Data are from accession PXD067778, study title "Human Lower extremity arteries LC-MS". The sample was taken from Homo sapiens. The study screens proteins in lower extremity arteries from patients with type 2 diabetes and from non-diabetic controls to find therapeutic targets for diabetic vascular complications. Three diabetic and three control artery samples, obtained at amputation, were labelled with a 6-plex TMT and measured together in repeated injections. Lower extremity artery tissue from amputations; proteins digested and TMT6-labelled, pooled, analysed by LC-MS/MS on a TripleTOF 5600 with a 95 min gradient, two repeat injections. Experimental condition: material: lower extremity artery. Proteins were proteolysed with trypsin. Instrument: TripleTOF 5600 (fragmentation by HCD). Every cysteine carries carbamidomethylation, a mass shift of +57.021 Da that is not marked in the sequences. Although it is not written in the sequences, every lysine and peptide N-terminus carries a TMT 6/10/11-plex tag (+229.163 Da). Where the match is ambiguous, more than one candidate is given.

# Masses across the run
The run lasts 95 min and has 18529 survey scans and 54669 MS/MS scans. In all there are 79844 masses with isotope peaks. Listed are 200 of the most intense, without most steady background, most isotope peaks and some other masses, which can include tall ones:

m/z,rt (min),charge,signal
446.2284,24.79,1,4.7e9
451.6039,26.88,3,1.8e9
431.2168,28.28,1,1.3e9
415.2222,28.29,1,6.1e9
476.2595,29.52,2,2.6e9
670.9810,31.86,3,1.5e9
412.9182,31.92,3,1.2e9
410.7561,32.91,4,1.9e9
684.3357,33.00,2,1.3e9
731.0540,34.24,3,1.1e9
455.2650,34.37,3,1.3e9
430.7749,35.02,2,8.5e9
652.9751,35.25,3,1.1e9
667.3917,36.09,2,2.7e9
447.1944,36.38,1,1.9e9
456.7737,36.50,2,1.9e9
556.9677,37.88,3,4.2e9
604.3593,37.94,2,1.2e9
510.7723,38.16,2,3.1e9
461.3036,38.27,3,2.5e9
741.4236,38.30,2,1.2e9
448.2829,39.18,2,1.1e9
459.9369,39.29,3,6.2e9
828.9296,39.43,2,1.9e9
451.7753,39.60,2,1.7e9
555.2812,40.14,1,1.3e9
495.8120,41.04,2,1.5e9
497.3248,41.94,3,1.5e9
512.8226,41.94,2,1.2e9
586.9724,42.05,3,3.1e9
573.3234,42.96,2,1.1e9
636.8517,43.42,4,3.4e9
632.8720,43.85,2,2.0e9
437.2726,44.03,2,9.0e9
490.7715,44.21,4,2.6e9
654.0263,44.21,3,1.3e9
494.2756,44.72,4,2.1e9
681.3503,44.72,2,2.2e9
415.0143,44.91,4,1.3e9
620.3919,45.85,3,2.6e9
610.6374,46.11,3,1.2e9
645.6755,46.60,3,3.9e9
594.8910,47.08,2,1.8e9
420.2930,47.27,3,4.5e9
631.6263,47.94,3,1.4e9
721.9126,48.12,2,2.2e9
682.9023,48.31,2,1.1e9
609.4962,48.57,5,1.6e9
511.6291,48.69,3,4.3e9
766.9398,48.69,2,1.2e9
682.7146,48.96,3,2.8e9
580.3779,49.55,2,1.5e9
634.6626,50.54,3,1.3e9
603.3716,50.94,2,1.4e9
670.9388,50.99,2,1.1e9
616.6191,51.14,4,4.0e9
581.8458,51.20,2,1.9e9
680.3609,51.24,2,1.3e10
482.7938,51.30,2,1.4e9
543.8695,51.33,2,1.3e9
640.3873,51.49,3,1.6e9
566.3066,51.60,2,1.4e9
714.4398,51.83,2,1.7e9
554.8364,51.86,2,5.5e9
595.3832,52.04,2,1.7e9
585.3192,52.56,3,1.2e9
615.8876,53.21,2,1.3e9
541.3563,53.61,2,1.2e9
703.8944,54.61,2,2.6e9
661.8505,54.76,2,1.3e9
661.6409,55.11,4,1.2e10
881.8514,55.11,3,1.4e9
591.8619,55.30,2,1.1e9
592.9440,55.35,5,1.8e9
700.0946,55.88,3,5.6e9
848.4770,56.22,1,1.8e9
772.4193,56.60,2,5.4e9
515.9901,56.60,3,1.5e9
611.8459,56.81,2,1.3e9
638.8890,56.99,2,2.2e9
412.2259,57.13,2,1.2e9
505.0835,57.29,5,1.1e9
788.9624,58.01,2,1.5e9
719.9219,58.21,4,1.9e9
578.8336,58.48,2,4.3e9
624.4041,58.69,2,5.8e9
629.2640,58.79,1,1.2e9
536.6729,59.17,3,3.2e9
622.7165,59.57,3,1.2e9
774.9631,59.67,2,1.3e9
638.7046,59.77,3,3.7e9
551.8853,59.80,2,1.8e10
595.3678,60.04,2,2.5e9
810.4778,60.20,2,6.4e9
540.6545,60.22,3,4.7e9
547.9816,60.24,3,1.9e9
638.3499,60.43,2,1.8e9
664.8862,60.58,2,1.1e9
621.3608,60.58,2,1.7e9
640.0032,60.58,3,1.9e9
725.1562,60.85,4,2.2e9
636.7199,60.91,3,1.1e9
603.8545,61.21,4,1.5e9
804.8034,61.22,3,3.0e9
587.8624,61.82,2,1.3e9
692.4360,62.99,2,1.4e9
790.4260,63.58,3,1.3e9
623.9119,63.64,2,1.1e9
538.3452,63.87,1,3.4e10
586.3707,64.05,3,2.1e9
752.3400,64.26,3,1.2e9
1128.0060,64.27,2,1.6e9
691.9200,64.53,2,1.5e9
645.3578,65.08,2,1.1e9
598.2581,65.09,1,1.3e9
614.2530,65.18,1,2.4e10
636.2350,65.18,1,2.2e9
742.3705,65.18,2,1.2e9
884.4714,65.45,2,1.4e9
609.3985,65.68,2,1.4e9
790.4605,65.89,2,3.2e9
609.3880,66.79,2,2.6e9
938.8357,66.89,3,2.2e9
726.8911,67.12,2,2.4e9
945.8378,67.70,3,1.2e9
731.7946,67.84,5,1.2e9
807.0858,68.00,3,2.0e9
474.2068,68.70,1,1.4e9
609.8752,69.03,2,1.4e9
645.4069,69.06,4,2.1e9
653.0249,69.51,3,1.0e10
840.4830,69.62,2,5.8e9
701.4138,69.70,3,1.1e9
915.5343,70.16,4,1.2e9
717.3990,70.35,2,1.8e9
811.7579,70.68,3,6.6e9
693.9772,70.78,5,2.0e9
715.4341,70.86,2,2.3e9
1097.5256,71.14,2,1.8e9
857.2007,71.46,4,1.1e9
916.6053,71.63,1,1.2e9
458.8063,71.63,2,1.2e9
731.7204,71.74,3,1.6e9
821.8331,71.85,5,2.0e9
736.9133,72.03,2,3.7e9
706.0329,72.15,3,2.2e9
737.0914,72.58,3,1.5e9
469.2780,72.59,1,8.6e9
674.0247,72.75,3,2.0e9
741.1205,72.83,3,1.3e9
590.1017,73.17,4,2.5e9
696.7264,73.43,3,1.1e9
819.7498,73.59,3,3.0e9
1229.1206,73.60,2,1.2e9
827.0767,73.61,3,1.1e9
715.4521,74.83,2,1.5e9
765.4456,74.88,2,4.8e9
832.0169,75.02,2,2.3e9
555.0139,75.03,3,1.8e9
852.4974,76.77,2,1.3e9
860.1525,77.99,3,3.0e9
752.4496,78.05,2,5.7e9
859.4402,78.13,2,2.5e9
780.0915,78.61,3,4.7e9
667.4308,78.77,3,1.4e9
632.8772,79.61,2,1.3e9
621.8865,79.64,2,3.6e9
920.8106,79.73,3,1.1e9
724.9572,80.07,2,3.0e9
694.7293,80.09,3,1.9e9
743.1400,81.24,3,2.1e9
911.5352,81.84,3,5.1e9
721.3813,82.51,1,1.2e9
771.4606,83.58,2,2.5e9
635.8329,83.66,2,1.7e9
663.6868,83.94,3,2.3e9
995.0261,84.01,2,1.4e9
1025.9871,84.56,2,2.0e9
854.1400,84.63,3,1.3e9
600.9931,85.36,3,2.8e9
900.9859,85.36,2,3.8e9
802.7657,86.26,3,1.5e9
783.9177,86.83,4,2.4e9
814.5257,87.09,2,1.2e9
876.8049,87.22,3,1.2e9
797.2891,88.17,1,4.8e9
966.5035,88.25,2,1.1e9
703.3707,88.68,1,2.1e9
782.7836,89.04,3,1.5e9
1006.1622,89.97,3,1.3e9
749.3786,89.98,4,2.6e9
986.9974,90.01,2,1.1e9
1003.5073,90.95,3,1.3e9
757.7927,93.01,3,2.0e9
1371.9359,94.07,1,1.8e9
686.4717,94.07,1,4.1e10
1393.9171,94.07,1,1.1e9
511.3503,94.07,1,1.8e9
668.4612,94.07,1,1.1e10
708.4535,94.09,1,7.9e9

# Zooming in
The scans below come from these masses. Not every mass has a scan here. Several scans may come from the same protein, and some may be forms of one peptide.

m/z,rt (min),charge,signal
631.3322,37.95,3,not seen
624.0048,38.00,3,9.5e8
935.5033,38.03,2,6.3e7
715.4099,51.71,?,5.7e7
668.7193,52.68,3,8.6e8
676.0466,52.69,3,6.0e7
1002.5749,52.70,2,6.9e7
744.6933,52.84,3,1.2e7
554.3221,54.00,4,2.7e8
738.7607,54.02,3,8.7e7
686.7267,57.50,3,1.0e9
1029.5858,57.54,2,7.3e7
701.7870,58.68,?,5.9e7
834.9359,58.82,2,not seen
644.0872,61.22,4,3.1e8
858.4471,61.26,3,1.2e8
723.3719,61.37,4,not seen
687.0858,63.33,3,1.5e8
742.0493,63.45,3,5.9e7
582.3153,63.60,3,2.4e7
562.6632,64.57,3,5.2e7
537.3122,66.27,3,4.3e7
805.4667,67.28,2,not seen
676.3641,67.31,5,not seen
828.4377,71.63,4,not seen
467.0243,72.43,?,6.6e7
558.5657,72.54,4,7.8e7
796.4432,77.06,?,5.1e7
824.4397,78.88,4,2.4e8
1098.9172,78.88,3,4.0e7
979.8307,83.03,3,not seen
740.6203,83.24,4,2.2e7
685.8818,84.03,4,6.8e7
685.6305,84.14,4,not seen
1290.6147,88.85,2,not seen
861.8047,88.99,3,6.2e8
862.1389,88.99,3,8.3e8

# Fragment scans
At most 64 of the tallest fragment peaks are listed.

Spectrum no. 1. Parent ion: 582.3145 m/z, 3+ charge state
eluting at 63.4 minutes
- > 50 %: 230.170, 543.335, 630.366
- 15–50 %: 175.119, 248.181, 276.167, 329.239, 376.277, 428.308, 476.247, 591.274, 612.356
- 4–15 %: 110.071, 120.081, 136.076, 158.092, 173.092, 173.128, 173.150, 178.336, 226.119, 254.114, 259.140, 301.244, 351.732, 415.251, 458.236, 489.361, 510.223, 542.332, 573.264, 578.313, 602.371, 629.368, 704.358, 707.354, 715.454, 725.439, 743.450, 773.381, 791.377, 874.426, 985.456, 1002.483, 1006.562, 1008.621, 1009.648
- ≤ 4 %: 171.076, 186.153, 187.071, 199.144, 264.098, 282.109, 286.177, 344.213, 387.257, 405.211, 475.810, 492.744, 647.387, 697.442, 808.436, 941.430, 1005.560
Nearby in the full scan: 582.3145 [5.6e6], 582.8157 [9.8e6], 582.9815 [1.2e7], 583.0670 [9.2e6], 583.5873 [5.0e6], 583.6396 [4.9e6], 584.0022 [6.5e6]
Peak annotations: 543.335 is b3 | 630.366 is b4 | 230.170 is whole tag | 276.167 is y2 | 476.247 is y4 | 329.239 is b1 | 591.274 is y5 | 175.119 is y1 | 612.356 is b4-H2O | 428.308 is b2 | 985.456 is y9-NH3 | 301.244 is a1 | 743.450 is b5 | 602.371 is a4 | 715.454 is a5 | 704.358 is y6 | 158.092 is y1-NH3 | 259.140 is y2-NH3 | 458.236 is y4-H2O | 725.439 is b5-H2O | 1002.483 is y9 | 573.264 is y5-H2O | 773.381 is y7-H2O | 874.426 is y8 | 405.211 is y3 | 187.071 is internal DA | 171.076 is internal T[Dehydrated]S | 492.744 is y9-H2O++
Candidates: {"VVDSLQT[Dehydrated]SLDAETR": "45%", "VVDSLQTS[Dehydrated]LDAETR": "45%"}
The fragments leave the site open.

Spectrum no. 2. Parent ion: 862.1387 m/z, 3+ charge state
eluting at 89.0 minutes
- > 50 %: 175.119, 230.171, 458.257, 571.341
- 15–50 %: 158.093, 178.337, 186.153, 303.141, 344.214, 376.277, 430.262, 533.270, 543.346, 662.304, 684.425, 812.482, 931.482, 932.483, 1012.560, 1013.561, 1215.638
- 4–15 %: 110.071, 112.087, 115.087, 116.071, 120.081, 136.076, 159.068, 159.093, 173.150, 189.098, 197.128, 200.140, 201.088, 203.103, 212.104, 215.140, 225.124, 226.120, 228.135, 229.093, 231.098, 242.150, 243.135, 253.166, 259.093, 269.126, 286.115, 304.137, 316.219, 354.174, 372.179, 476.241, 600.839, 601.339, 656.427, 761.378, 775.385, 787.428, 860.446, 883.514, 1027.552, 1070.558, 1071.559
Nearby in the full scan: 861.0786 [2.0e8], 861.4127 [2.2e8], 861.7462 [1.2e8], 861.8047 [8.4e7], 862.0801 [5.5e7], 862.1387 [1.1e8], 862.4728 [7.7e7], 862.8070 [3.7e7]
Peak annotations: 230.171 is whole tag | 175.119 is y1 | 458.257 is b2 | 571.341 is b3 | 662.304 is y5 | 684.425 is b4 | 344.214 is b1 | 543.346 is a3 | 812.482 is b5 | 1013.561 is b7 isotope | 932.483 is y8 isotope | 430.262 is a2 | 1012.560 is b7 | 931.482 is y8 | 533.270 is y4 | 158.093 is y1-NH3 | 215.140 is internal EL-CO | 243.135 is internal EL | 200.140 is internal NL-CO | 316.219 is a1 | 883.514 is b6 | 242.150 is internal LQ | 601.339 is y10++ isotope | 761.378 is y6 | 231.098 is internal TE | 228.135 is internal NL | 112.087 is immonium R-NH3 | 201.088 is internal AE | 372.179 is internal ELE | 259.093 is internal EE | 860.446 is y7 | 656.427 is a4 | 225.124 is internal EL-H2O | 600.839 is y10++ | 203.103 is internal TE-CO | 1071.559 is y9-NH3 isotope | 1070.558 is y9-NH3
Candidates: {"NNLLQAELEELRAVVEQTER as its M+1 isotope": "90%"}

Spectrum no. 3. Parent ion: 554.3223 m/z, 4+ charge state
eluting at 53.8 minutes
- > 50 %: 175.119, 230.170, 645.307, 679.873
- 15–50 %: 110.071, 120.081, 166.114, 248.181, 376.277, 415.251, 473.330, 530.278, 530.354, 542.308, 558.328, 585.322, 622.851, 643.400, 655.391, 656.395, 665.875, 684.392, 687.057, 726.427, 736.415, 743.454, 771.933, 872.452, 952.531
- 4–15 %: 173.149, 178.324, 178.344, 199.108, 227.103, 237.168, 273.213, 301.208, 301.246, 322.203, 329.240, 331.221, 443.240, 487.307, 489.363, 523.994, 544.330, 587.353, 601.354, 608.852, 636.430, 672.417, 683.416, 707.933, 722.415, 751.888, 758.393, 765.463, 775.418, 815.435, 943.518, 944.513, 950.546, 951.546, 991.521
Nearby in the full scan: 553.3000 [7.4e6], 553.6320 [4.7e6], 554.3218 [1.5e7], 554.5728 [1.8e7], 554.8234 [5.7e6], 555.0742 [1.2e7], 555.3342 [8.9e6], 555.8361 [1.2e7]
Peak annotations: 230.170 is whole tag | 645.307 is b4 | 679.873 is b8++ | 175.119 is y1 | 558.328 is b6++ | 622.851 is b7++ | 415.251 is b2 | 166.114 is y2++ | 530.278 is b3 | 726.427 is y6-NH3 | 771.933 is b10++ | 655.391 is y5-NH3 | 542.308 is y4-NH3 | 743.454 is y6 | 736.415 is b9++ | 672.417 is y5 | 758.393 is b5 | 301.208 is b1 | 523.994 is y11+++ | 487.307 is internal KE | 601.354 is internal KEN | 443.240 is y3-NH3 | 331.221 is y2 | 273.213 is a1
Candidates: {"ANDDLKENIAIVERR": "99%"}

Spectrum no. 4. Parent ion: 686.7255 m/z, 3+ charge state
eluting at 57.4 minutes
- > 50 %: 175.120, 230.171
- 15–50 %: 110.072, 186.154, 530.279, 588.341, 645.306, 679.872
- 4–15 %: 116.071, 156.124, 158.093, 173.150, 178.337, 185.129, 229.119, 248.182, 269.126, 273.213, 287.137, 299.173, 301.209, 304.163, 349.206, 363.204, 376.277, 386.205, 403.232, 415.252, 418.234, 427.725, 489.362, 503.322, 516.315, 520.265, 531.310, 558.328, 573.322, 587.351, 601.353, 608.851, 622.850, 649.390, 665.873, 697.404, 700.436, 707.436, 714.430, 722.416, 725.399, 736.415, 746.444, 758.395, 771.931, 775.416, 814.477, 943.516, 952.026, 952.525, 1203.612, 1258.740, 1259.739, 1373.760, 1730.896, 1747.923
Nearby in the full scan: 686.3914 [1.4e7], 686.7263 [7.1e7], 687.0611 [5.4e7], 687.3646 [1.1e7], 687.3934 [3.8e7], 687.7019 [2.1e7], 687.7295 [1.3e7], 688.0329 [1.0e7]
Relative to scan 3, the neutral mass is about 156.11 Da lighter. Recurring here: scan 3's b4, b5, b6++, b7++, b8++, b9++, b10++ and y1. Moved by the same mass: scan 3's y5 to 516.315 (y4 here), y6 to 587.351 (y5 here).
Peak annotations: 230.171 is whole tag | 175.120 is y1 | 645.306 is b4 | 679.872 is b8++ | 530.279 is b3 | 622.850 is b7++ | 273.213 is a1 | 301.209 is b1 | 814.477 is y7 | 943.516 is y8 | 558.328 is b6++ | 736.415 is b9++ | 587.351 is y5 | 771.931 is b10++ | 758.395 is b5 | 158.093 is y1-NH3 | 403.232 is y3 | 707.436 is y10++ | 415.252 is b2 | 304.163 is y2 | 516.315 is y4 | 287.137 is y2-NH3 | 700.436 is y6 | 229.119 is internal DL | 299.173 is internal NIA | 386.205 is y3-NH3 | 601.353 is internal KEN | 185.129 is internal IA
Candidates: {"ANDDLKENIAIVER": "99%"}
Another precursor seems to contribute: MGLGHEQGFGAPCLK/3 at m/z 687.37, with 376.277 is y1 | 418.234 is b2 | 489.362 is y2 | 588.341 is b4 | 649.390 is y3 | 725.399 is b5 | 746.444 is y4

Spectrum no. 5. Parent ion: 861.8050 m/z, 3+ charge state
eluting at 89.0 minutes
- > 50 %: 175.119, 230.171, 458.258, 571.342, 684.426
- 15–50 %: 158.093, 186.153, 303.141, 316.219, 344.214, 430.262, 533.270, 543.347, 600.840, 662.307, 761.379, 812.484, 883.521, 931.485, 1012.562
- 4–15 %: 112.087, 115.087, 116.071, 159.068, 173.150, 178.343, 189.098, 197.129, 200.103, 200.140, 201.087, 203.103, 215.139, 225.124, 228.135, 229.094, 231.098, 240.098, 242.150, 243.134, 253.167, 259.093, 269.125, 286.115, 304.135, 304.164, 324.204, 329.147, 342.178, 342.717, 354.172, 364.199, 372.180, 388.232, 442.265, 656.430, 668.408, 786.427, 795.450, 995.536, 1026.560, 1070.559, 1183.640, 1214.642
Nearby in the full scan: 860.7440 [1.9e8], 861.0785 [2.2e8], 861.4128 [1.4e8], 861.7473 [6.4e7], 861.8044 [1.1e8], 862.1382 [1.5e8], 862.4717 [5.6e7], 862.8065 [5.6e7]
Peak annotations: 458.258 is b2 | 571.342 is b3 | 175.119 is y1 | 684.426 is b4 | 230.171 is whole tag | 812.484 is b5 | 543.347 is a3 | 344.214 is b1 | 931.485 is y8 | 1012.562 is b7 | 662.307 is y5 | 430.262 is a2 | 533.270 is y4 | 761.379 is y6 | 883.521 is b6 | 158.093 is y1-NH3 | 600.840 is y10++ | 316.219 is a1 | 215.139 is internal EL-CO | 243.134 is internal EL | 200.140 is internal NL-CO | 1070.559 is y9-NH3 | 372.180 is internal ELE | 242.150 is internal LQ | 231.098 is internal TE | 112.087 is immonium R-NH3 | 329.147 is internal QAE | 228.135 is internal NL | 995.536 is b7-NH3 | 201.087 is internal AE | 1183.640 is y10-NH3 | 259.093 is internal EE | 225.124 is internal EL-H2O | 656.430 is a4 | 200.103 is internal QA | 304.164 is y2 | 786.427 is y13++ | 795.450 is b5-NH3 | 203.103 is internal TE-CO
Candidates: {"NNLLQAELEELRAVVEQTER": "99%"}

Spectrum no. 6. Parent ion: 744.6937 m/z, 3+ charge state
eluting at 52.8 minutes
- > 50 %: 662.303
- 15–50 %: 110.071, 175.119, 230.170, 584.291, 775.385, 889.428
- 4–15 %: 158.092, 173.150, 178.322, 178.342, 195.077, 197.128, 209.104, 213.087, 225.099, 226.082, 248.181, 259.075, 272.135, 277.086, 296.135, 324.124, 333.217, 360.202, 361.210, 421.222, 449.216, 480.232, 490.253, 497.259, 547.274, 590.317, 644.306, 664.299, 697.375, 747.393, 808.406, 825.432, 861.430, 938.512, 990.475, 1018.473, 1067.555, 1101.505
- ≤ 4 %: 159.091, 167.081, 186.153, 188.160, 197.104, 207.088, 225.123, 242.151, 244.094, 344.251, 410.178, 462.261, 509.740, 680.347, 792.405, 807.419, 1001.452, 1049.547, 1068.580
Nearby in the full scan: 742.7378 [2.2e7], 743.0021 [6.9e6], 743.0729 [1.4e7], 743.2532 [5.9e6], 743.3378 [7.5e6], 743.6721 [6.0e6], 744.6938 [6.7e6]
Peak annotations: 662.303 is b4 | 230.170 is whole tag | 889.428 is b6 | 775.385 is b5 | 110.071 is immonium H | 175.119 is y1 | 584.291 is y5 | 825.432 is y7 | 361.210 is b1 | 225.099 is internal SH | 697.375 is y6 | 490.253 is b2 | 360.202 is y3 | 1018.473 is b7 | 497.259 is y4 | 209.104 is internal HA | 547.274 is b3 | 259.075 is internal EM[Oxidation]-H2O | 938.512 is y8 | 333.217 is a1 | 808.406 is y7-NH3 | 296.135 is internal SHA | 747.393 is a5 | 277.086 is internal EM[Oxidation] | 158.092 is y1-NH3 | 1067.555 is y9 | 861.430 is a6 | 226.082 is internal NE-H2O | 480.232 is y4-NH3 | 990.475 is a7 | 1101.505 is b8-CH4SO | 272.135 is y2-NH3 | 244.094 is internal NE | 410.178 is internal SHAN | 197.104 is internal SH-CO | 1001.452 is b7-NH3 | 242.151 is internal IQ | 807.419 is y7-H2O | 462.261 is a2 | 207.088 is internal SH-H2O | 1049.547 is y9-H2O | 680.347 is y6-NH3
Candidates: {"MEGDLNEM[Oxidation]EIQLSHANR": "99%"}

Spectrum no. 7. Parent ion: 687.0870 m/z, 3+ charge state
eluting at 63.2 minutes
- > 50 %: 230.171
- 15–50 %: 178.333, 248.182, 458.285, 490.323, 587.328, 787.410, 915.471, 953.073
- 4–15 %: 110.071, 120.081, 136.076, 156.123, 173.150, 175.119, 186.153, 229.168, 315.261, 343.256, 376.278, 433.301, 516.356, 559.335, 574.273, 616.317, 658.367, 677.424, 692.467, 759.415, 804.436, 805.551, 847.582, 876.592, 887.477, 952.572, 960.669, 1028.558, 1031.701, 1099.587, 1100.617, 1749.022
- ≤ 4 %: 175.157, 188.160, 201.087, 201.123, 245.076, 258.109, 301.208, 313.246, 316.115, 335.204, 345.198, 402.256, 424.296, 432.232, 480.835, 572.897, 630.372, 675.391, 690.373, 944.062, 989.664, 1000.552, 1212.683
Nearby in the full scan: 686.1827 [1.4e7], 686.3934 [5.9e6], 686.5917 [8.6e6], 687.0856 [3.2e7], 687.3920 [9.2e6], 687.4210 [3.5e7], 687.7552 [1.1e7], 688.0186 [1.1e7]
Peak annotations: 230.171 is whole tag | 458.285 is b2 | 915.471 is b6 | 490.323 is y3 | 787.410 is b5 | 587.328 is b3 | 658.367 is b4 | 376.278 is y1 | 315.261 is a1 | 1099.587 is b8 | 343.256 is b1 | 1028.558 is b7 | 559.335 is a3 | 887.477 is a6 | 1031.701 is y6 | 759.415 is a5 | 847.582 is y4 | 433.301 is y2 | 516.356 is y6++ | 960.669 is y5 | 316.115 is internal DEA | 424.296 is y4++ | 480.835 is y5++ | 630.372 is a4 | 1000.552 is a7 | 572.897 is y7++ | 1212.683 is b9
Candidates: {"LDEAEQLALKGGK": "50%", "LDEAEQIALKGGK": "50%"}
The sequence fits with Ile and with Leu.

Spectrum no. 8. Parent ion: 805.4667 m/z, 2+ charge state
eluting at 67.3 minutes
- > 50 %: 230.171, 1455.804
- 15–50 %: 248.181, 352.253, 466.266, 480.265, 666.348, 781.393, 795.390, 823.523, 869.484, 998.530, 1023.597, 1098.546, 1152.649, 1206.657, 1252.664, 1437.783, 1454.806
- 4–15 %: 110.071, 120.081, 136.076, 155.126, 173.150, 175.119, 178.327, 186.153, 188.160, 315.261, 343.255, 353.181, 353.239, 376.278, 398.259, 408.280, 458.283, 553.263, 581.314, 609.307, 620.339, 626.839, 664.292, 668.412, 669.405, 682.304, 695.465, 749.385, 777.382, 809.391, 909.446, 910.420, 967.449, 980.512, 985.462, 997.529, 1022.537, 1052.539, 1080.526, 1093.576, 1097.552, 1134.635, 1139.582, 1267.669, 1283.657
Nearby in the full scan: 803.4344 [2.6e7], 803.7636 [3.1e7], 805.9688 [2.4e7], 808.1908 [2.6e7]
Peak annotations: 230.171 is whole tag | 1152.649 is y8 | 781.393 is a5 | 1023.597 is y7 | 458.283 is b2 | 343.255 is b1 | 376.278 is y1 | 809.391 is b5 | 315.261 is a1 | 1267.669 is y9 | 1134.635 is y8-H2O
Candidates: {"LDEAEQLALK + a sodium ion in place of a proton (+21.982 Da) (site open)": "20%", "LDEAEQIALK plus a sodium ion in place of a proton (+21.982 Da), site not determined": "20%"}
The sequence fits with Ile and with Leu.

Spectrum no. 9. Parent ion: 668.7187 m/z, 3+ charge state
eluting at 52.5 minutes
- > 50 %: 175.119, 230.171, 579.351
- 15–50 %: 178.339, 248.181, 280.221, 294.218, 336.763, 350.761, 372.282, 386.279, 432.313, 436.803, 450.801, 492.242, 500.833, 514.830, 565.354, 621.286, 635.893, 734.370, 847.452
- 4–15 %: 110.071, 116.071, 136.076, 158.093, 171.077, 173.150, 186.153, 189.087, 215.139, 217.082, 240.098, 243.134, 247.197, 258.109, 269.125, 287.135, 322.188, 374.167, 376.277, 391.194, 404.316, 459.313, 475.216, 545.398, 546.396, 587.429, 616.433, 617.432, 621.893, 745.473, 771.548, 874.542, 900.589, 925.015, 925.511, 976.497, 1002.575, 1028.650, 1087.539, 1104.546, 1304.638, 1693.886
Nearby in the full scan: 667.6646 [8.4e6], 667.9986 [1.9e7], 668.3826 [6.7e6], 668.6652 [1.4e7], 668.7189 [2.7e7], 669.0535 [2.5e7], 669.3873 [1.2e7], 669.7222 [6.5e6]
Peak annotations: 230.171 is whole tag | 579.351 is b6++ | 175.119 is y1 | 514.830 is b5++ | 450.801 is b4++ | 492.242 is y4 | 294.218 is b1++ | 350.761 is b2++ | 635.893 is b7++ | 847.452 is y7 | 621.286 is y5 | 386.279 is b3++ | 734.370 is y6 | 587.429 is b1 | 158.093 is y1-NH3 | 243.134 is internal EL | 900.589 is b4 | 258.109 is internal EQ | 1002.575 is parent++ | 240.098 is internal EQ-H2O | 1304.638 is y11 | 287.135 is y2-NH3 | 215.139 is internal EL-CO | 1104.546 is y9 | 217.082 is internal SE | 976.497 is y8 | 1028.650 is b5 | 189.087 is internal TS | 771.548 is b3 | 391.194 is y3 | 475.216 is y4-NH3 | 374.167 is y3-NH3 | 171.077 is internal TS-H2O
Candidates: {"KLAEQELIETSER": "99%"}

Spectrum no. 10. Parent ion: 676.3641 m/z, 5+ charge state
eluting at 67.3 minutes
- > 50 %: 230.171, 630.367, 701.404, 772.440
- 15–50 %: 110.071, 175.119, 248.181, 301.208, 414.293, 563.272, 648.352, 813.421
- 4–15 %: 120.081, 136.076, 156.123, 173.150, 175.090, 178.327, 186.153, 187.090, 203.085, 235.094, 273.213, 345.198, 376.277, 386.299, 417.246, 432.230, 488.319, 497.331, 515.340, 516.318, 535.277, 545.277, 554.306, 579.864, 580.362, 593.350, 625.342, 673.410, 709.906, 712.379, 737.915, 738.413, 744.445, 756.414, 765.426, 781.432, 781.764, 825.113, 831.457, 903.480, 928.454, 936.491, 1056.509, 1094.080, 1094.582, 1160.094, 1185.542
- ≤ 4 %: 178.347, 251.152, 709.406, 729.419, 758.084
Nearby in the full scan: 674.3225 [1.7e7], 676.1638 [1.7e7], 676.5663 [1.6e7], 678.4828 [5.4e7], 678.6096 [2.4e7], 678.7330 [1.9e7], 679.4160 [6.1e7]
Peak annotations: 630.367 is b4 | 230.171 is whole tag | 701.404 is b5 | 772.440 is b6 | 110.071 is immonium H | 175.119 is y1 | 813.421 is y7 | 301.208 is b1 | 414.293 is b2 | 781.764 is y16+++ isotope | 903.480 is b7 | 515.340 is b3 | 781.432 is y16+++ | 744.445 is a6 | 273.213 is a1 | 497.331 is b3-H2O | 825.113 is y17+++ | 417.246 is y3 | 175.090 is internal AM-CO | 1056.509 is y9 | 928.454 is y8 | 1185.542 is y10 | 386.299 is a2 | 625.342 is y5 | 554.306 is y4 | 712.379 is y6 | 203.085 is internal AM | 673.410 is a5 | 251.152 is internal HL
Candidates: {"AITDAAMMAEELKKEQDTSAHLER as its M+2 isotope": "99%"}

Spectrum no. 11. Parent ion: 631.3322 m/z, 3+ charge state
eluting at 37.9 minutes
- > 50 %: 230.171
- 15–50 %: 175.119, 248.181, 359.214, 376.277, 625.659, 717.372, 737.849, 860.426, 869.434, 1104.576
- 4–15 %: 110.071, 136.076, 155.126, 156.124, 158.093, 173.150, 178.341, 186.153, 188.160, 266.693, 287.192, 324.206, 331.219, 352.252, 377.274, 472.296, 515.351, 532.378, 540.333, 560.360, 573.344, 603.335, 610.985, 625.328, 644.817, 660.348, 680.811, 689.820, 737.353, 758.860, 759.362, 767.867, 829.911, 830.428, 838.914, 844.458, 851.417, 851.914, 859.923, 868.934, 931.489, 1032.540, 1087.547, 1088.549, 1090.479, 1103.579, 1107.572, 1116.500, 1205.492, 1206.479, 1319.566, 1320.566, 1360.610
Peak annotations: 230.171 is whole tag | 376.277 is y1 | 625.659 is parent-NH3+++ | 359.214 is b1 | 331.219 is a1 | 759.362 is b10++ isotope | 532.378 is y2 | 266.693 is y2++ | 324.206 is y3++ | 758.860 is b10++ | 515.351 is y2-NH3 | 625.328 is parent-H2O+++ | 1360.610 is b9 | 472.296 is b2 | 573.344 is b3 | 136.076 is immonium Y
Candidates: {"ELTYQTEEDRK + a sodium ion in place of a proton (+21.982 Da) (site open)": "90%"}

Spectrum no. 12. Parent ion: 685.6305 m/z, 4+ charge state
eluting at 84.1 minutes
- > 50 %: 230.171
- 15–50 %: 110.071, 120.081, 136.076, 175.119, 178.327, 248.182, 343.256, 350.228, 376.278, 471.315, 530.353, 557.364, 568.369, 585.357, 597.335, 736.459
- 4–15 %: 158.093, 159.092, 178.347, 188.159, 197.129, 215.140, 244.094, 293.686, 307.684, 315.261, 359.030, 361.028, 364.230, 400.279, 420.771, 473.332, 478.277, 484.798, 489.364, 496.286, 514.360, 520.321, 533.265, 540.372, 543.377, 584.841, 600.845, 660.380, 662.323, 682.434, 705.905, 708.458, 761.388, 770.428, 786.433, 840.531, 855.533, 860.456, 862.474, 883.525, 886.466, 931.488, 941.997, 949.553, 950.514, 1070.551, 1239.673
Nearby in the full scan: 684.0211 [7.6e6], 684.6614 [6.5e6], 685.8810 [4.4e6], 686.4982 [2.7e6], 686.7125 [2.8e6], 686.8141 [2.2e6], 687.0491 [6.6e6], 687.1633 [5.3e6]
Against scan 5, the neutral mass is about 156.10 Da heavier. The peaks in common include that scan's y1, y4, y5, y6, y8, y10++ and y13++. Moved by the same mass: scan 5's b4 to 840.531 (b5 here).
Peak annotations: 230.171 is whole tag | 175.119 is y1 | 597.335 is b3-NH3 | 484.798 is b6++ | 950.514 is y16++ | 600.845 is y10++ | 931.488 is y8 | 520.321 is b7++ | 584.841 is b8++ | 705.905 is b10++ | 860.456 is y7 | 761.388 is y6 | 886.466 is y15++ | 941.997 is y16-NH3++ | 662.323 is y5 | 770.428 is b11++ | 307.684 is b3++ | 158.093 is y1-NH3 | 420.771 is b5++ | 1070.551 is y9-NH3 | 364.230 is b4++ | 533.265 is y4 | 660.380 is b15+++ | 840.531 is b5 | 786.433 is y13++
Candidates: {"RNNLLQAELEELRAVVEQTER": "99%"}

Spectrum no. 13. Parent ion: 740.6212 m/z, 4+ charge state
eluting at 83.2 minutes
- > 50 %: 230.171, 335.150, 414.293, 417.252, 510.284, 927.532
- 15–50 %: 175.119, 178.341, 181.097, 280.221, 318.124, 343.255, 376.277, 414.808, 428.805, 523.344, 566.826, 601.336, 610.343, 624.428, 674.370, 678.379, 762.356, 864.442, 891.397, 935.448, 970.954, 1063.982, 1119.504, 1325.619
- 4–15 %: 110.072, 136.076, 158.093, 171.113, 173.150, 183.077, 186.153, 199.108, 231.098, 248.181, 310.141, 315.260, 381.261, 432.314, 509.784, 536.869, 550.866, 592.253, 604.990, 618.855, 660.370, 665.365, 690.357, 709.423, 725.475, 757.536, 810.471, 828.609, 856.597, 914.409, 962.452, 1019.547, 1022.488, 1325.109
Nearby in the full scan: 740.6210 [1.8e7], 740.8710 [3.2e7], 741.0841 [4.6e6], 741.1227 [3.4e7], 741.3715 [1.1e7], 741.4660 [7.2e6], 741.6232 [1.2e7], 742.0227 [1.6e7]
Peak annotations: 230.171 is whole tag | 510.284 is b5++ | 417.252 is b3++ | 335.150 is y2 | 175.119 is y1 | 970.954 is y16++ | 1063.982 is y18++ | 762.356 is y6 | 674.370 is b8++ | 891.397 is y7 | 610.343 is b7++ | 566.826 is b6++ | 601.336 is b7-H2O++ | 318.124 is y2-NH3 | 1119.504 is y9 | 665.365 is b8-H2O++ | 158.093 is y1-NH3 | 592.253 is y4 | 914.409 is y15++
Candidates: {"KMDADLSQLQTEVEEAVQECR with a sodium ion in place of a proton (+21.982 Da); the site is not settled": "90%"}

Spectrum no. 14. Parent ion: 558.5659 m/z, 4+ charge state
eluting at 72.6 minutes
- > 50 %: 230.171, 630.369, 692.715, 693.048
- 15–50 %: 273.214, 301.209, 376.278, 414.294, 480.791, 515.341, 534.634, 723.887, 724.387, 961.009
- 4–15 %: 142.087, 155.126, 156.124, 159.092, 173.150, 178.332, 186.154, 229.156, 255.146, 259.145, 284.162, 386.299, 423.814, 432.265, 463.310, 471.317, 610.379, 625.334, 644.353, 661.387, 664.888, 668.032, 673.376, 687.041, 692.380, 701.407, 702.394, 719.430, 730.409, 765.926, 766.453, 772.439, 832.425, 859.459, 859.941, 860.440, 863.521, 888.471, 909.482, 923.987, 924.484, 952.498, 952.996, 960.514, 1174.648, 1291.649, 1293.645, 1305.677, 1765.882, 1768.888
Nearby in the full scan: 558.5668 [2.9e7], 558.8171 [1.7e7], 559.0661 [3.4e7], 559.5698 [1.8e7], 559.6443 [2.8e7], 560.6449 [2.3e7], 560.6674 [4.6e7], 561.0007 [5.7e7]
Peak annotations: 230.171 is whole tag | 630.369 is b4 | 301.209 is b1 | 534.634 is y10+++ | 414.294 is b2 | 376.278 is y1 | 515.341 is b3 | 273.214 is a1 | 701.407 is b5 | 909.482 is y12++ | 772.439 is b6 | 386.299 is a2 | 730.409 is y8++ | 644.353 is y13+++ | 664.888 is y7++ | 765.926 is y9++ | 423.814 is y3++
Candidates: {"AITDAAMMAEELKK with a sodium ion in place of a proton (+21.982 Da) (unlocalised)": "90%"}

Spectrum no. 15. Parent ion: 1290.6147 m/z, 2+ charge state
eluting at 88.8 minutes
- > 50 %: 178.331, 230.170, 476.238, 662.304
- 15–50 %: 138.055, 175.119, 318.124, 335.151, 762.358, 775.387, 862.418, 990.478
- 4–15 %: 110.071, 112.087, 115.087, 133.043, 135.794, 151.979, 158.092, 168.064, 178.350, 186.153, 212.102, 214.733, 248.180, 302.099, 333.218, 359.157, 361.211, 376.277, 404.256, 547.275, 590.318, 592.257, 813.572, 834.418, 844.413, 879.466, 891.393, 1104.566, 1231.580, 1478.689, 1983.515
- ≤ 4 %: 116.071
Compared with scan 13, the neutral mass is about 379.24 Da lighter. Recurring here: that scan's y1, y2, y4, y6 and y7.
Peak annotations: 662.304 is b4 | 230.170 is whole tag | 476.238 is b2 | 335.151 is y2 | 175.119 is y1 | 775.387 is b5 | 762.358 is y6 | 862.418 is b6 | 318.124 is y2-NH3 | 990.478 is b7 | 361.211 is b1 | 547.275 is b3 | 333.218 is a1 | 844.413 is b6-H2O | 158.092 is y1-NH3 | 302.099 is internal DAD | 891.393 is y7 | 592.257 is y4 | 834.418 is a6 | 359.157 is internal QTE | 112.087 is immonium R-NH3 | 133.043 is immonium C(cam)
Candidates: {"MDADLSQLQTEVEEAVQECR": "99%"}

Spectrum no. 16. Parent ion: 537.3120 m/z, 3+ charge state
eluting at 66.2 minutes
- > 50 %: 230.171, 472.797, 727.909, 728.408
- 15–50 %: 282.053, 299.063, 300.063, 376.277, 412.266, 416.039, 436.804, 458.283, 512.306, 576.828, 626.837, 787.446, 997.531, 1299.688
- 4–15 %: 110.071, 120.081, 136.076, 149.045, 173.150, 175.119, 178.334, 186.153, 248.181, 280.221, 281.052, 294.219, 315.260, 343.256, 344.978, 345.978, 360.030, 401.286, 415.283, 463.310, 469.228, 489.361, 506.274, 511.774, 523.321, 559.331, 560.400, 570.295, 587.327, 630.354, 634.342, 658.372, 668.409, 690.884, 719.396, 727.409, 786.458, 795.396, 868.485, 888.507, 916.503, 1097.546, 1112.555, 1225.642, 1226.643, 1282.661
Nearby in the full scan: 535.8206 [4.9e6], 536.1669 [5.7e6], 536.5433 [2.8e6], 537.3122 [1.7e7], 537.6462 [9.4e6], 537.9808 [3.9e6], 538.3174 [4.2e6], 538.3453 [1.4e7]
Peak annotations: 230.171 is whole tag | 458.283 is b2 | 576.828 is y8++ | 376.277 is y1 | 512.306 is y7++ | 587.327 is b3 | 343.256 is b1 | 315.260 is a1 | 634.342 is y9++ | 489.361 is y2 | 560.400 is y3 | 559.331 is a3
Candidates: {"LDEAEQLALK with a sodium ion in place of a proton (+21.982 Da) (unlocalised)": "45%", "LDEAEQIALK + a sodium ion in place of a proton (+21.982 Da) (site open)": "45%"}
The sequence fits with Ile and with Leu.

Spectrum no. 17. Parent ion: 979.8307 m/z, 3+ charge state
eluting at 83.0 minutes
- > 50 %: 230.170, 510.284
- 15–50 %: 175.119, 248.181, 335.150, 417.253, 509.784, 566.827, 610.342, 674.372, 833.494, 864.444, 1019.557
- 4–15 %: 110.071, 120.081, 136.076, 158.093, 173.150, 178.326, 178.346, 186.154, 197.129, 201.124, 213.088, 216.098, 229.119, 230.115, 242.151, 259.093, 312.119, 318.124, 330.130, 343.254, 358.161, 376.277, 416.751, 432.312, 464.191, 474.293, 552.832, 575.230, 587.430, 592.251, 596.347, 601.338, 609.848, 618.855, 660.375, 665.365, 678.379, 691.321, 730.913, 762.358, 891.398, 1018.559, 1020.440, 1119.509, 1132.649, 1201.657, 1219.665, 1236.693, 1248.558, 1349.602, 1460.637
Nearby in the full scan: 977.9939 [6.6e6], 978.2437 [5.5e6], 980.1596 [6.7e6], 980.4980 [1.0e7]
Compared with scan 13, the neutral mass is about 21.99 Da lighter. The peaks in common include that scan's b7++, b8++, y1, y2, y4, y6, y7 and y9.
Peak annotations: 510.284 is b5++ | 230.170 is whole tag | 417.253 is b3++ | 1019.557 is b5 | 335.150 is y2 | 175.119 is y1 | 674.372 is b8++ | 833.494 is b3 | 566.827 is b6++ | 610.342 is b7++ | 601.338 is b7-H2O++ | 762.358 is y6 | 1119.509 is y9 | 318.124 is y2-NH3 | 587.430 is b1 | 891.398 is y7 | 1349.602 is y11 | 158.093 is y1-NH3 | 229.119 is internal DL | 1020.440 is y8 | 1201.657 is b7-H2O | 665.365 is b8-H2O++ | 358.161 is internal EVE | 1219.665 is b7 | 691.321 is y5 | 259.093 is internal EE | 230.115 is internal QT | 592.251 is y4 | 201.124 is internal LS | 1460.637 is y12-NH3 | 1248.558 is y10 | 242.151 is internal QL | 330.130 is internal EEA | 1132.649 is b6 | 730.913 is b9++ | 312.119 is internal EEA-H2O | 464.191 is y3 | 575.230 is y4-NH3 | 216.098 is internal SQ
Candidates: {"KMDADLSQLQTEVEEAVQECR": "99%"}

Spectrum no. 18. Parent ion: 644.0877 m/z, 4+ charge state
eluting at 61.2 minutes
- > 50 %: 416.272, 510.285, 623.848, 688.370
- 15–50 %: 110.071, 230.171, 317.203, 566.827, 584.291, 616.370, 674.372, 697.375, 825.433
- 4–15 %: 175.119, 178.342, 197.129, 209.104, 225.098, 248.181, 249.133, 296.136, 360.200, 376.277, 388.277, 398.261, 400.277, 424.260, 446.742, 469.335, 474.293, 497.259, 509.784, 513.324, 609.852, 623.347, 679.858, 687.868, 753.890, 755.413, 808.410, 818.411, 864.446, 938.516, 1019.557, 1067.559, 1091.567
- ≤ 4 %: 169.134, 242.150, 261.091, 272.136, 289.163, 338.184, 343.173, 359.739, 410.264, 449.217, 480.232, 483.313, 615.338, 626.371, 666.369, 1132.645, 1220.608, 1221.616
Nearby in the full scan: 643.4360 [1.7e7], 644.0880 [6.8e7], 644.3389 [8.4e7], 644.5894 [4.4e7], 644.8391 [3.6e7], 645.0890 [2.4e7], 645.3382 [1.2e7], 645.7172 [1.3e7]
Relative to scan 6, this peptide measures about 341.26 Da heavier. Recurring here: that scan's y1, y3, y4, y5, y6, y7, y8 and y9.
Peak annotations: 510.285 is b5++ | 623.848 is b7++ | 688.370 is b8++ | 584.291 is y5 | 230.171 is whole tag | 566.827 is b6++ | 697.375 is y6 | 110.071 is immonium H | 825.433 is y7 | 818.411 is b10++ | 360.200 is y3 | 753.890 is b9++ | 225.098 is internal SH | 175.119 is y1 | 497.259 is y4 | 424.260 is b3++ | 1019.557 is b5 | 808.410 is y7-NH3 | 938.516 is y8 | 679.858 is b8-NH3++ | 209.104 is internal HA | 296.136 is internal SHA | 1067.559 is y9 | 249.133 is y4++ | 261.091 is internal ME | 289.163 is y2 | 242.150 is internal IQ | 272.136 is y2-NH3 | 1132.645 is b6 | 480.232 is y4-NH3 | 338.184 is internal LSH | 359.739 is b2++ | 615.338 is b7-NH3++ | 343.173 is y3-NH3
Candidates: {"KMEGDLNEMEIQLSHANR": "99%"}

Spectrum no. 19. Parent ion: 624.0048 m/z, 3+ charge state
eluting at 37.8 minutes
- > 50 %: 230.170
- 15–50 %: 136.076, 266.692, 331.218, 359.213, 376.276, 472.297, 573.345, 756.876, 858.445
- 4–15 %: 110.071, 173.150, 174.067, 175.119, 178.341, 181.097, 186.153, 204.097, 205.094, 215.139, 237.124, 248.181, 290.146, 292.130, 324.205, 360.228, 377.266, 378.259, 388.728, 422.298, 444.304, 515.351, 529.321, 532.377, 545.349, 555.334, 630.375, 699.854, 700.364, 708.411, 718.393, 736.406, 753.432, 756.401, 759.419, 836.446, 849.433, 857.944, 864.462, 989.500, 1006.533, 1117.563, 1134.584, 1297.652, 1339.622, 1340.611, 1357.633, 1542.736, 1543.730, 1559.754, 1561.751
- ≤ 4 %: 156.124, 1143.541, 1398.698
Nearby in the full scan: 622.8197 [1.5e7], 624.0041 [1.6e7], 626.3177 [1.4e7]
Against scan 11, this peptide measures about 21.98 Da lighter. The peaks in common include that scan's b1, b2, b3, y1, y2, y2++ and y3++.
Peak annotations: 230.170 is whole tag | 573.345 is b3 | 359.213 is b1 | 136.076 is immonium Y | 376.276 is y1 | 472.297 is b2 | 266.692 is y2++ | 331.218 is a1 | 736.406 is b4 | 555.334 is b3-H2O | 515.351 is y2-NH3 | 864.462 is b5 | 630.375 is y3-NH3 | 532.377 is y2 | 444.304 is a2 | 324.205 is y3++ | 708.411 is a4 | 759.419 is y4-NH3 | 1297.652 is y8 | 989.500 is y6-NH3 | 545.349 is a3 | 718.393 is b4-H2O | 1006.533 is y6 | 292.130 is internal YQ | 215.139 is internal LT | 388.728 is y4++ | 756.401 is y10++ | 1134.584 is y7 | 699.854 is y9++ | 1117.563 is y7-NH3 | 1398.698 is y9
Candidates: {"ELTYQTEEDRK": "99%"}

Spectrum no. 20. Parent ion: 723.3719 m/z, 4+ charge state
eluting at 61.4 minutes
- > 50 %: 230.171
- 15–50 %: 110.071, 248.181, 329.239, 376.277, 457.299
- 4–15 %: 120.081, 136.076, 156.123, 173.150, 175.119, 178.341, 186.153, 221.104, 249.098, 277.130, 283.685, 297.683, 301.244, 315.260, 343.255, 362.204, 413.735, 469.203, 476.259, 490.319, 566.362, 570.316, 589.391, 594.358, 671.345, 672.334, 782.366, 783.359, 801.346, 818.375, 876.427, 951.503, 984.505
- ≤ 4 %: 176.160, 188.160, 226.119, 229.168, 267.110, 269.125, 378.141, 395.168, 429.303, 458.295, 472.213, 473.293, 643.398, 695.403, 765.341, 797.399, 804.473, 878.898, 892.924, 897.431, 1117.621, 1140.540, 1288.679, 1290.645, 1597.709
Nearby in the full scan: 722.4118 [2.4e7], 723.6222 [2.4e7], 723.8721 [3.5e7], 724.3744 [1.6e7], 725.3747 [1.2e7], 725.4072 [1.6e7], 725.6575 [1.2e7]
Peak annotations: 230.171 is whole tag | 110.071 is immonium H | 457.299 is b2 | 329.239 is b1 | 376.277 is y1 | 301.244 is a1 | 594.358 is b3 | 490.319 is y2 | 362.204 is b4++ | 951.503 is b6 | 566.362 is a3 | 570.316 is y8++ | 297.683 is b3++ | 476.259 is b6++ | 876.427 is b13++ | 589.391 is y3 | 429.303 is a2 | 472.213 is internal ERAD | 804.473 is y5 | 1140.540 is y18-NH3++ | 473.293 is y2-NH3 | 395.168 is internal QHE
Candidates: {"VQHELDEAEERADIAESQVNK with a sodium ion in place of a proton (+21.982 Da) (unlocalised)": "90%"}

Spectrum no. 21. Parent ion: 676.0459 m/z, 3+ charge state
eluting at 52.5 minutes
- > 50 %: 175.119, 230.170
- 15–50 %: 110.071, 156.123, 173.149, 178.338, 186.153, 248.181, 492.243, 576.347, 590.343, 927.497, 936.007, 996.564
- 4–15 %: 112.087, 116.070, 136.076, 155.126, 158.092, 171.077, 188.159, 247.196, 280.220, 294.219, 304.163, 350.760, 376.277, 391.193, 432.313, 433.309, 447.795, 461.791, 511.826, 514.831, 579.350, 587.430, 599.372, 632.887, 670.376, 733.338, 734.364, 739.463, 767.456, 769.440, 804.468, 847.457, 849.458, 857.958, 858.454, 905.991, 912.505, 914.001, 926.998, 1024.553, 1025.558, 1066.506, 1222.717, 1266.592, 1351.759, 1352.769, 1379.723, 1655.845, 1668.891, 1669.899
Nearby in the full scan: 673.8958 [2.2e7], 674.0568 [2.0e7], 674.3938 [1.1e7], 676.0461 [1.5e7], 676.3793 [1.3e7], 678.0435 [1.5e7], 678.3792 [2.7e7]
Compared with scan 9, the neutral mass is about 21.98 Da heavier. Shared peaks include scan 9's b1++, b2++, b5++, y1, y3, y4, y6 and y7. Shifted by that mass, divided by the ion's charge: that scan's b6++ to 590.343.
Peak annotations: 230.170 is whole tag | 175.119 is y1 | 590.343 is b6++ | 492.243 is y4 | 158.092 is y1-NH3 | 847.457 is y7 | 294.219 is b1++ | 587.430 is b1 | 734.364 is y6 | 514.831 is b5++ | 391.193 is y3 | 112.087 is immonium R-NH3 | 350.760 is b2++ | 670.376 is parent-NH3+++ | 304.163 is y2
Candidates: {"KLAEQELIETSER and a sodium ion in place of a proton (+21.982 Da), position not fixed by the fragments": "90%"}

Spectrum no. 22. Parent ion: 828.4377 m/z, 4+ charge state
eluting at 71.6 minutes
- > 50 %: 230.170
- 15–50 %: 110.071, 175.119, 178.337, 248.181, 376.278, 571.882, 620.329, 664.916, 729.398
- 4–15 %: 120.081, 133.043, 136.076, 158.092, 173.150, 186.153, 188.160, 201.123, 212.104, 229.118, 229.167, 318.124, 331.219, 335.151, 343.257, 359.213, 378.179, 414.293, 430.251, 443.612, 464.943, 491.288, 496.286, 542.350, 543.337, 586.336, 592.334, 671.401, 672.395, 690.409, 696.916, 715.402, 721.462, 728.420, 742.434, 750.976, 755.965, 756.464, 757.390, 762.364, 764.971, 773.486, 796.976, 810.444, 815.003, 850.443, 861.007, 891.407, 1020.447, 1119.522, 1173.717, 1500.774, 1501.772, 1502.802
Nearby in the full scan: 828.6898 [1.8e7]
Compared with scan 17, this peptide measures about 373.25 Da heavier. Recurring here: scan 17's y1, y2, y6, y7, y8 and y9. Shifted by that mass, divided by the ion's charge: that scan's b5++ to 696.916 (b6++ here), b7++ to 796.976 (b8++ here), b8++ to 861.007 (b9++ here).
Peak annotations: 230.170 is whole tag | 175.119 is y1 | 335.151 is y2 | 696.916 is b6++ | 1020.447 is y8 | 464.943 is b6+++ | 861.007 is b9++ | 318.124 is y2-NH3 | 158.092 is y1-NH3 | 1119.522 is y9 | 796.976 is b8++ | 133.043 is immonium C(cam) | 891.407 is y7 | 762.364 is y6
Candidates: {"KKM[Oxidation]DADLSQLQTEVEEAVQECR": "90%"}

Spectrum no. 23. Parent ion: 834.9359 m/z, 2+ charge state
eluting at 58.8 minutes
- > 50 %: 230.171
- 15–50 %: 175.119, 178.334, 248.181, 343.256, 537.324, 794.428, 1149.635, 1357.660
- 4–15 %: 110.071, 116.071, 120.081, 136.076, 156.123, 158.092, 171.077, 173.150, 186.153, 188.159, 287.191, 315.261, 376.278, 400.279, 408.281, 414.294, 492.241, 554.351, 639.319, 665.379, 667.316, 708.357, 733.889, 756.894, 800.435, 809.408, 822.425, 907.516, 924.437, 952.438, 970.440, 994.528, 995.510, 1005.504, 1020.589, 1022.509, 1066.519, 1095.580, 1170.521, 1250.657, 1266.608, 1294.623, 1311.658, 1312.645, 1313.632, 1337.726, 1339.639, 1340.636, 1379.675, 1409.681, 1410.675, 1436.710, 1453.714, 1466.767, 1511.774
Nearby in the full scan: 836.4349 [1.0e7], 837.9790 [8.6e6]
Peak annotations: 230.171 is whole tag | 175.119 is y1 | 794.428 is a5 | 343.256 is b1 | 315.261 is a1 | 158.092 is y1-NH3 | 492.241 is y4 | 822.425 is b5 | 414.294 is b2
Candidates: {"LAEQELIETSER with a sodium ion in place of a proton (+21.982 Da); the site is not settled": "40%"}

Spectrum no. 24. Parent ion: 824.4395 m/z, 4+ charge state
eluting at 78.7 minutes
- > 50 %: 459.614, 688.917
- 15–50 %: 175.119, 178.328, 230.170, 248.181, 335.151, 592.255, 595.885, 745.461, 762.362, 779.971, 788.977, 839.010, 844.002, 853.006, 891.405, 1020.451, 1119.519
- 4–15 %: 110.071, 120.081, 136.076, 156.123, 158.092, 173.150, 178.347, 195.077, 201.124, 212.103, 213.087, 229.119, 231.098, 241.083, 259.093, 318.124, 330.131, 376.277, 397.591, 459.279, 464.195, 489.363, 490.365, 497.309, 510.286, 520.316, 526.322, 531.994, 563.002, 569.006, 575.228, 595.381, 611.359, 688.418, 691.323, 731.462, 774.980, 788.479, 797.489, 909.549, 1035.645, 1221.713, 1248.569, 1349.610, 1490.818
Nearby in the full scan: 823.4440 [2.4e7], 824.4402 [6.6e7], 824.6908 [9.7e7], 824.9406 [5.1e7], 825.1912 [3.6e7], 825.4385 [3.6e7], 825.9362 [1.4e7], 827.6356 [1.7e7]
Compared with scan 22, this peptide measures about 15.99 Da lighter. The peaks in common include that scan's y1, y2, y6, y7, y8 and y9. Moved by the same mass, divided by the ion's charge: that scan's b6++ to 688.917, b6+++ to 459.614, b8++ to 788.977, b9++ to 853.006.
Peak annotations: 688.917 is b6++ | 459.614 is b6+++ | 595.885 is b4++ | 230.170 is whole tag | 853.006 is b9++ | 788.977 is b8++ | 779.971 is b8-H2O++ | 1020.451 is y8 | 335.151 is y2 | 762.362 is y6 | 891.405 is y7 | 745.461 is b7++ | 175.119 is y1 | 1119.519 is y9 | 592.255 is y4 | 844.002 is b9-H2O++ | 691.323 is y5 | 318.124 is y2-NH3 | 569.006 is b9+++ | 397.591 is b4+++ | 526.322 is b8+++ | 909.549 is b10++ | 1349.610 is y11 | 231.098 is internal TE | 497.309 is b7+++ | 229.119 is internal DL | 464.195 is y3 | 201.124 is internal LS | 575.228 is y4-NH3 | 213.087 is internal TE-H2O | 1248.569 is y10 | 259.093 is internal EE | 158.092 is y1-NH3 | 241.083 is internal EE-H2O | 330.131 is internal EEA
Candidates: {"KKMDADLSQLQTEVEEAVQECR": "99%"}

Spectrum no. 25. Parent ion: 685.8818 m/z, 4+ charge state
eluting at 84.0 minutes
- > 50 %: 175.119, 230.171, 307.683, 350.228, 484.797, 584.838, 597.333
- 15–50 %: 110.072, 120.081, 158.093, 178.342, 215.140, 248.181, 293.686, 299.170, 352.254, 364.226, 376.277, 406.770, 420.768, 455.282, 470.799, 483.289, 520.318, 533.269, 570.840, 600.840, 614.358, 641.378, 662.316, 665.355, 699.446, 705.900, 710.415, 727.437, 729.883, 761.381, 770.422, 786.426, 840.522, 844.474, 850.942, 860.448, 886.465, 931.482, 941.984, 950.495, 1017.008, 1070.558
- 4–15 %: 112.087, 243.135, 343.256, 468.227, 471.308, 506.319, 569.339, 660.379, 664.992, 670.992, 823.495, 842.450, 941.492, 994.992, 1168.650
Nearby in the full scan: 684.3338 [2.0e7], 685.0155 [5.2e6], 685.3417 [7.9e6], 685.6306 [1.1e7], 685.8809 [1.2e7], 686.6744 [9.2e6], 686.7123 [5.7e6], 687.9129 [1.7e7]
Peak annotations: 230.171 is whole tag | 175.119 is y1 | 597.333 is b3-NH3 | 584.838 is b8++ | 484.797 is b6++ | 307.683 is b3++ | 931.482 is y8 | 600.840 is y10++ | 761.381 is y6 | 710.415 is b4-NH3 | 770.422 is b11++ | 886.465 is y15++ | 533.269 is y4 | 950.495 is y16++ | 641.378 is b9++ | 705.900 is b10++ | 420.768 is b5++ | 662.316 is y5 | 520.318 is b7++ | 941.984 is y16-NH3++ | 786.426 is y13++ | 860.448 is y7 | 158.093 is y1-NH3 | 665.355 is y11++ | 699.446 is a4 | 727.437 is b4 | 364.226 is b4++ | 483.289 is b2-NH3 | 840.522 is b5 | 1070.558 is y9-NH3 | 215.140 is internal EL-CO | 850.942 is y14++ | 729.883 is y12++ | 614.358 is b3 | 299.170 is b3-NH3++ | 823.495 is b5-NH3 | 660.379 is b15+++ | 941.492 is y16-H2O++ | 112.087 is immonium R-NH3 | 243.135 is internal EL
Candidates: {"RNNLLQAELEELRAVVEQTER as its M+1 isotope": "99%"}

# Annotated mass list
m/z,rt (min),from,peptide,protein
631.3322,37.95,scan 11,ELTYQTEEDRK with a sodium ion in place of a proton (+21.982 Da) (unlocalised),MYH7 (or a close relative)
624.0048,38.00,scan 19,ELTYQTEEDRK,MYH7 (or a close relative)
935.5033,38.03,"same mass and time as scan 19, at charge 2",ELTYQTEEDRK,MYH7 (or a close relative)
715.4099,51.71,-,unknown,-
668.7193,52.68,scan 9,KLAEQELIETSER,MYH7 (or a close relative)
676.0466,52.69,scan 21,KLAEQELIETSER with a sodium ion in place of a proton (+21.982 Da); the site is not settled,MYH7 (or a close relative)
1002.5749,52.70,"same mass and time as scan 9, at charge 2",KLAEQELIETSER,MYH7 (or a close relative)
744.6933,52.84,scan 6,MEGDLNEM[Oxidation]EIQLSHANR,MYH7 (or a close relative)
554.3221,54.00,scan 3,ANDDLKENIAIVERR,MYH7 (or a close relative)
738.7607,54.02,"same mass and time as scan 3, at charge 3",ANDDLKENIAIVERR,MYH7 (or a close relative)
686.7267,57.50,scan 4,ANDDLKENIAIVER,MYH7 (or a close relative)
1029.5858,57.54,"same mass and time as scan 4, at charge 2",ANDDLKENIAIVER,MYH7 (or a close relative)
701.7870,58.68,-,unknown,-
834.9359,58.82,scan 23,"LAEQELIETSER plus a sodium ion in place of a proton (+21.982 Da), site not determined (only a guess)","MYH7 (or a close relative), if the peptide is right"
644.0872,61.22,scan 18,KMEGDLNEMEIQLSHANR,MYH7 (or a close relative)
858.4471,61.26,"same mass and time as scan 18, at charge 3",KMEGDLNEMEIQLSHANR,MYH7 (or a close relative)
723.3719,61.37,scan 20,"VQHELDEAEERADIAESQVNK and a sodium ion in place of a proton (+21.982 Da), position not fixed by the fragments",MYH7 (or a close relative)
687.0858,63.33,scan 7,LDEAEQLALKGGK (I or L uncertain),MYH7 (or a close relative)
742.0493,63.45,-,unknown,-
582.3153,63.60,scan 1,VVDSLQT[Dehydrated]SLDAETR (site uncertain),MYH7 (or a close relative)
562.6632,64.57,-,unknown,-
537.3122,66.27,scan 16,LDEAEQLALK + a sodium ion in place of a proton (+21.982 Da) (site open) (I or L uncertain),MYH7 (or a close relative)
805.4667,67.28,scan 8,LDEAEQLALK with a sodium ion in place of a proton (+21.982 Da); the site is not settled (only a guess),"MYH7 (or a close relative), if the peptide is right"
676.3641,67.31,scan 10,AITDAAMMAEELKKEQDTSAHLER as its M+2 isotope,MYH7 (or a close relative)
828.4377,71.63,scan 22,KKM[Oxidation]DADLSQLQTEVEEAVQECR,MYH7
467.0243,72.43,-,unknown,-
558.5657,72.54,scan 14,AITDAAMMAEELKK with a sodium ion in place of a proton (+21.982 Da); the site is not settled,MYH7 (or a close relative)
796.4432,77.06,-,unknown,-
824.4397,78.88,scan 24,KKMDADLSQLQTEVEEAVQECR,MYH7
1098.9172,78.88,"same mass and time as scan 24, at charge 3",KKMDADLSQLQTEVEEAVQECR,MYH7
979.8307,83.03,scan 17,KMDADLSQLQTEVEEAVQECR,MYH7
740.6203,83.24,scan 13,KMDADLSQLQTEVEEAVQECR + a sodium ion in place of a proton (+21.982 Da) (site open),MYH7
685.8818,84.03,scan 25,RNNLLQAELEELRAVVEQTER as its M+1 isotope,MYH7 (or a close relative)
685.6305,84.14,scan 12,RNNLLQAELEELRAVVEQTER,MYH7 (or a close relative)
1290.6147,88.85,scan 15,MDADLSQLQTEVEEAVQECR,MYH7
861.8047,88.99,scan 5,NNLLQAELEELRAVVEQTER,MYH7 (or a close relative)
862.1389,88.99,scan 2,NNLLQAELEELRAVVEQTER as its M+1 isotope,MYH7 (or a close relative)

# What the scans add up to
- Scans 1, 2, 3, 4, 5, 6, 7, 9, 10, 11, 12, 13, 14, 15, 16, 17, 18, 19, 20, 21, 22, 24 and 25: 17 peptides of Myosin-7 (MYH7, P12883). These scans cover residues 1593-1606, 1617-1634, 1663-1697, 1700-1712, 1728-1749, 1758-1781, 1797-1809, 1849-1859 and 1899-1919 of its 1935 residues. 14 of the peptides could also come from a close relative. Scans 8 and 23 may belong here too.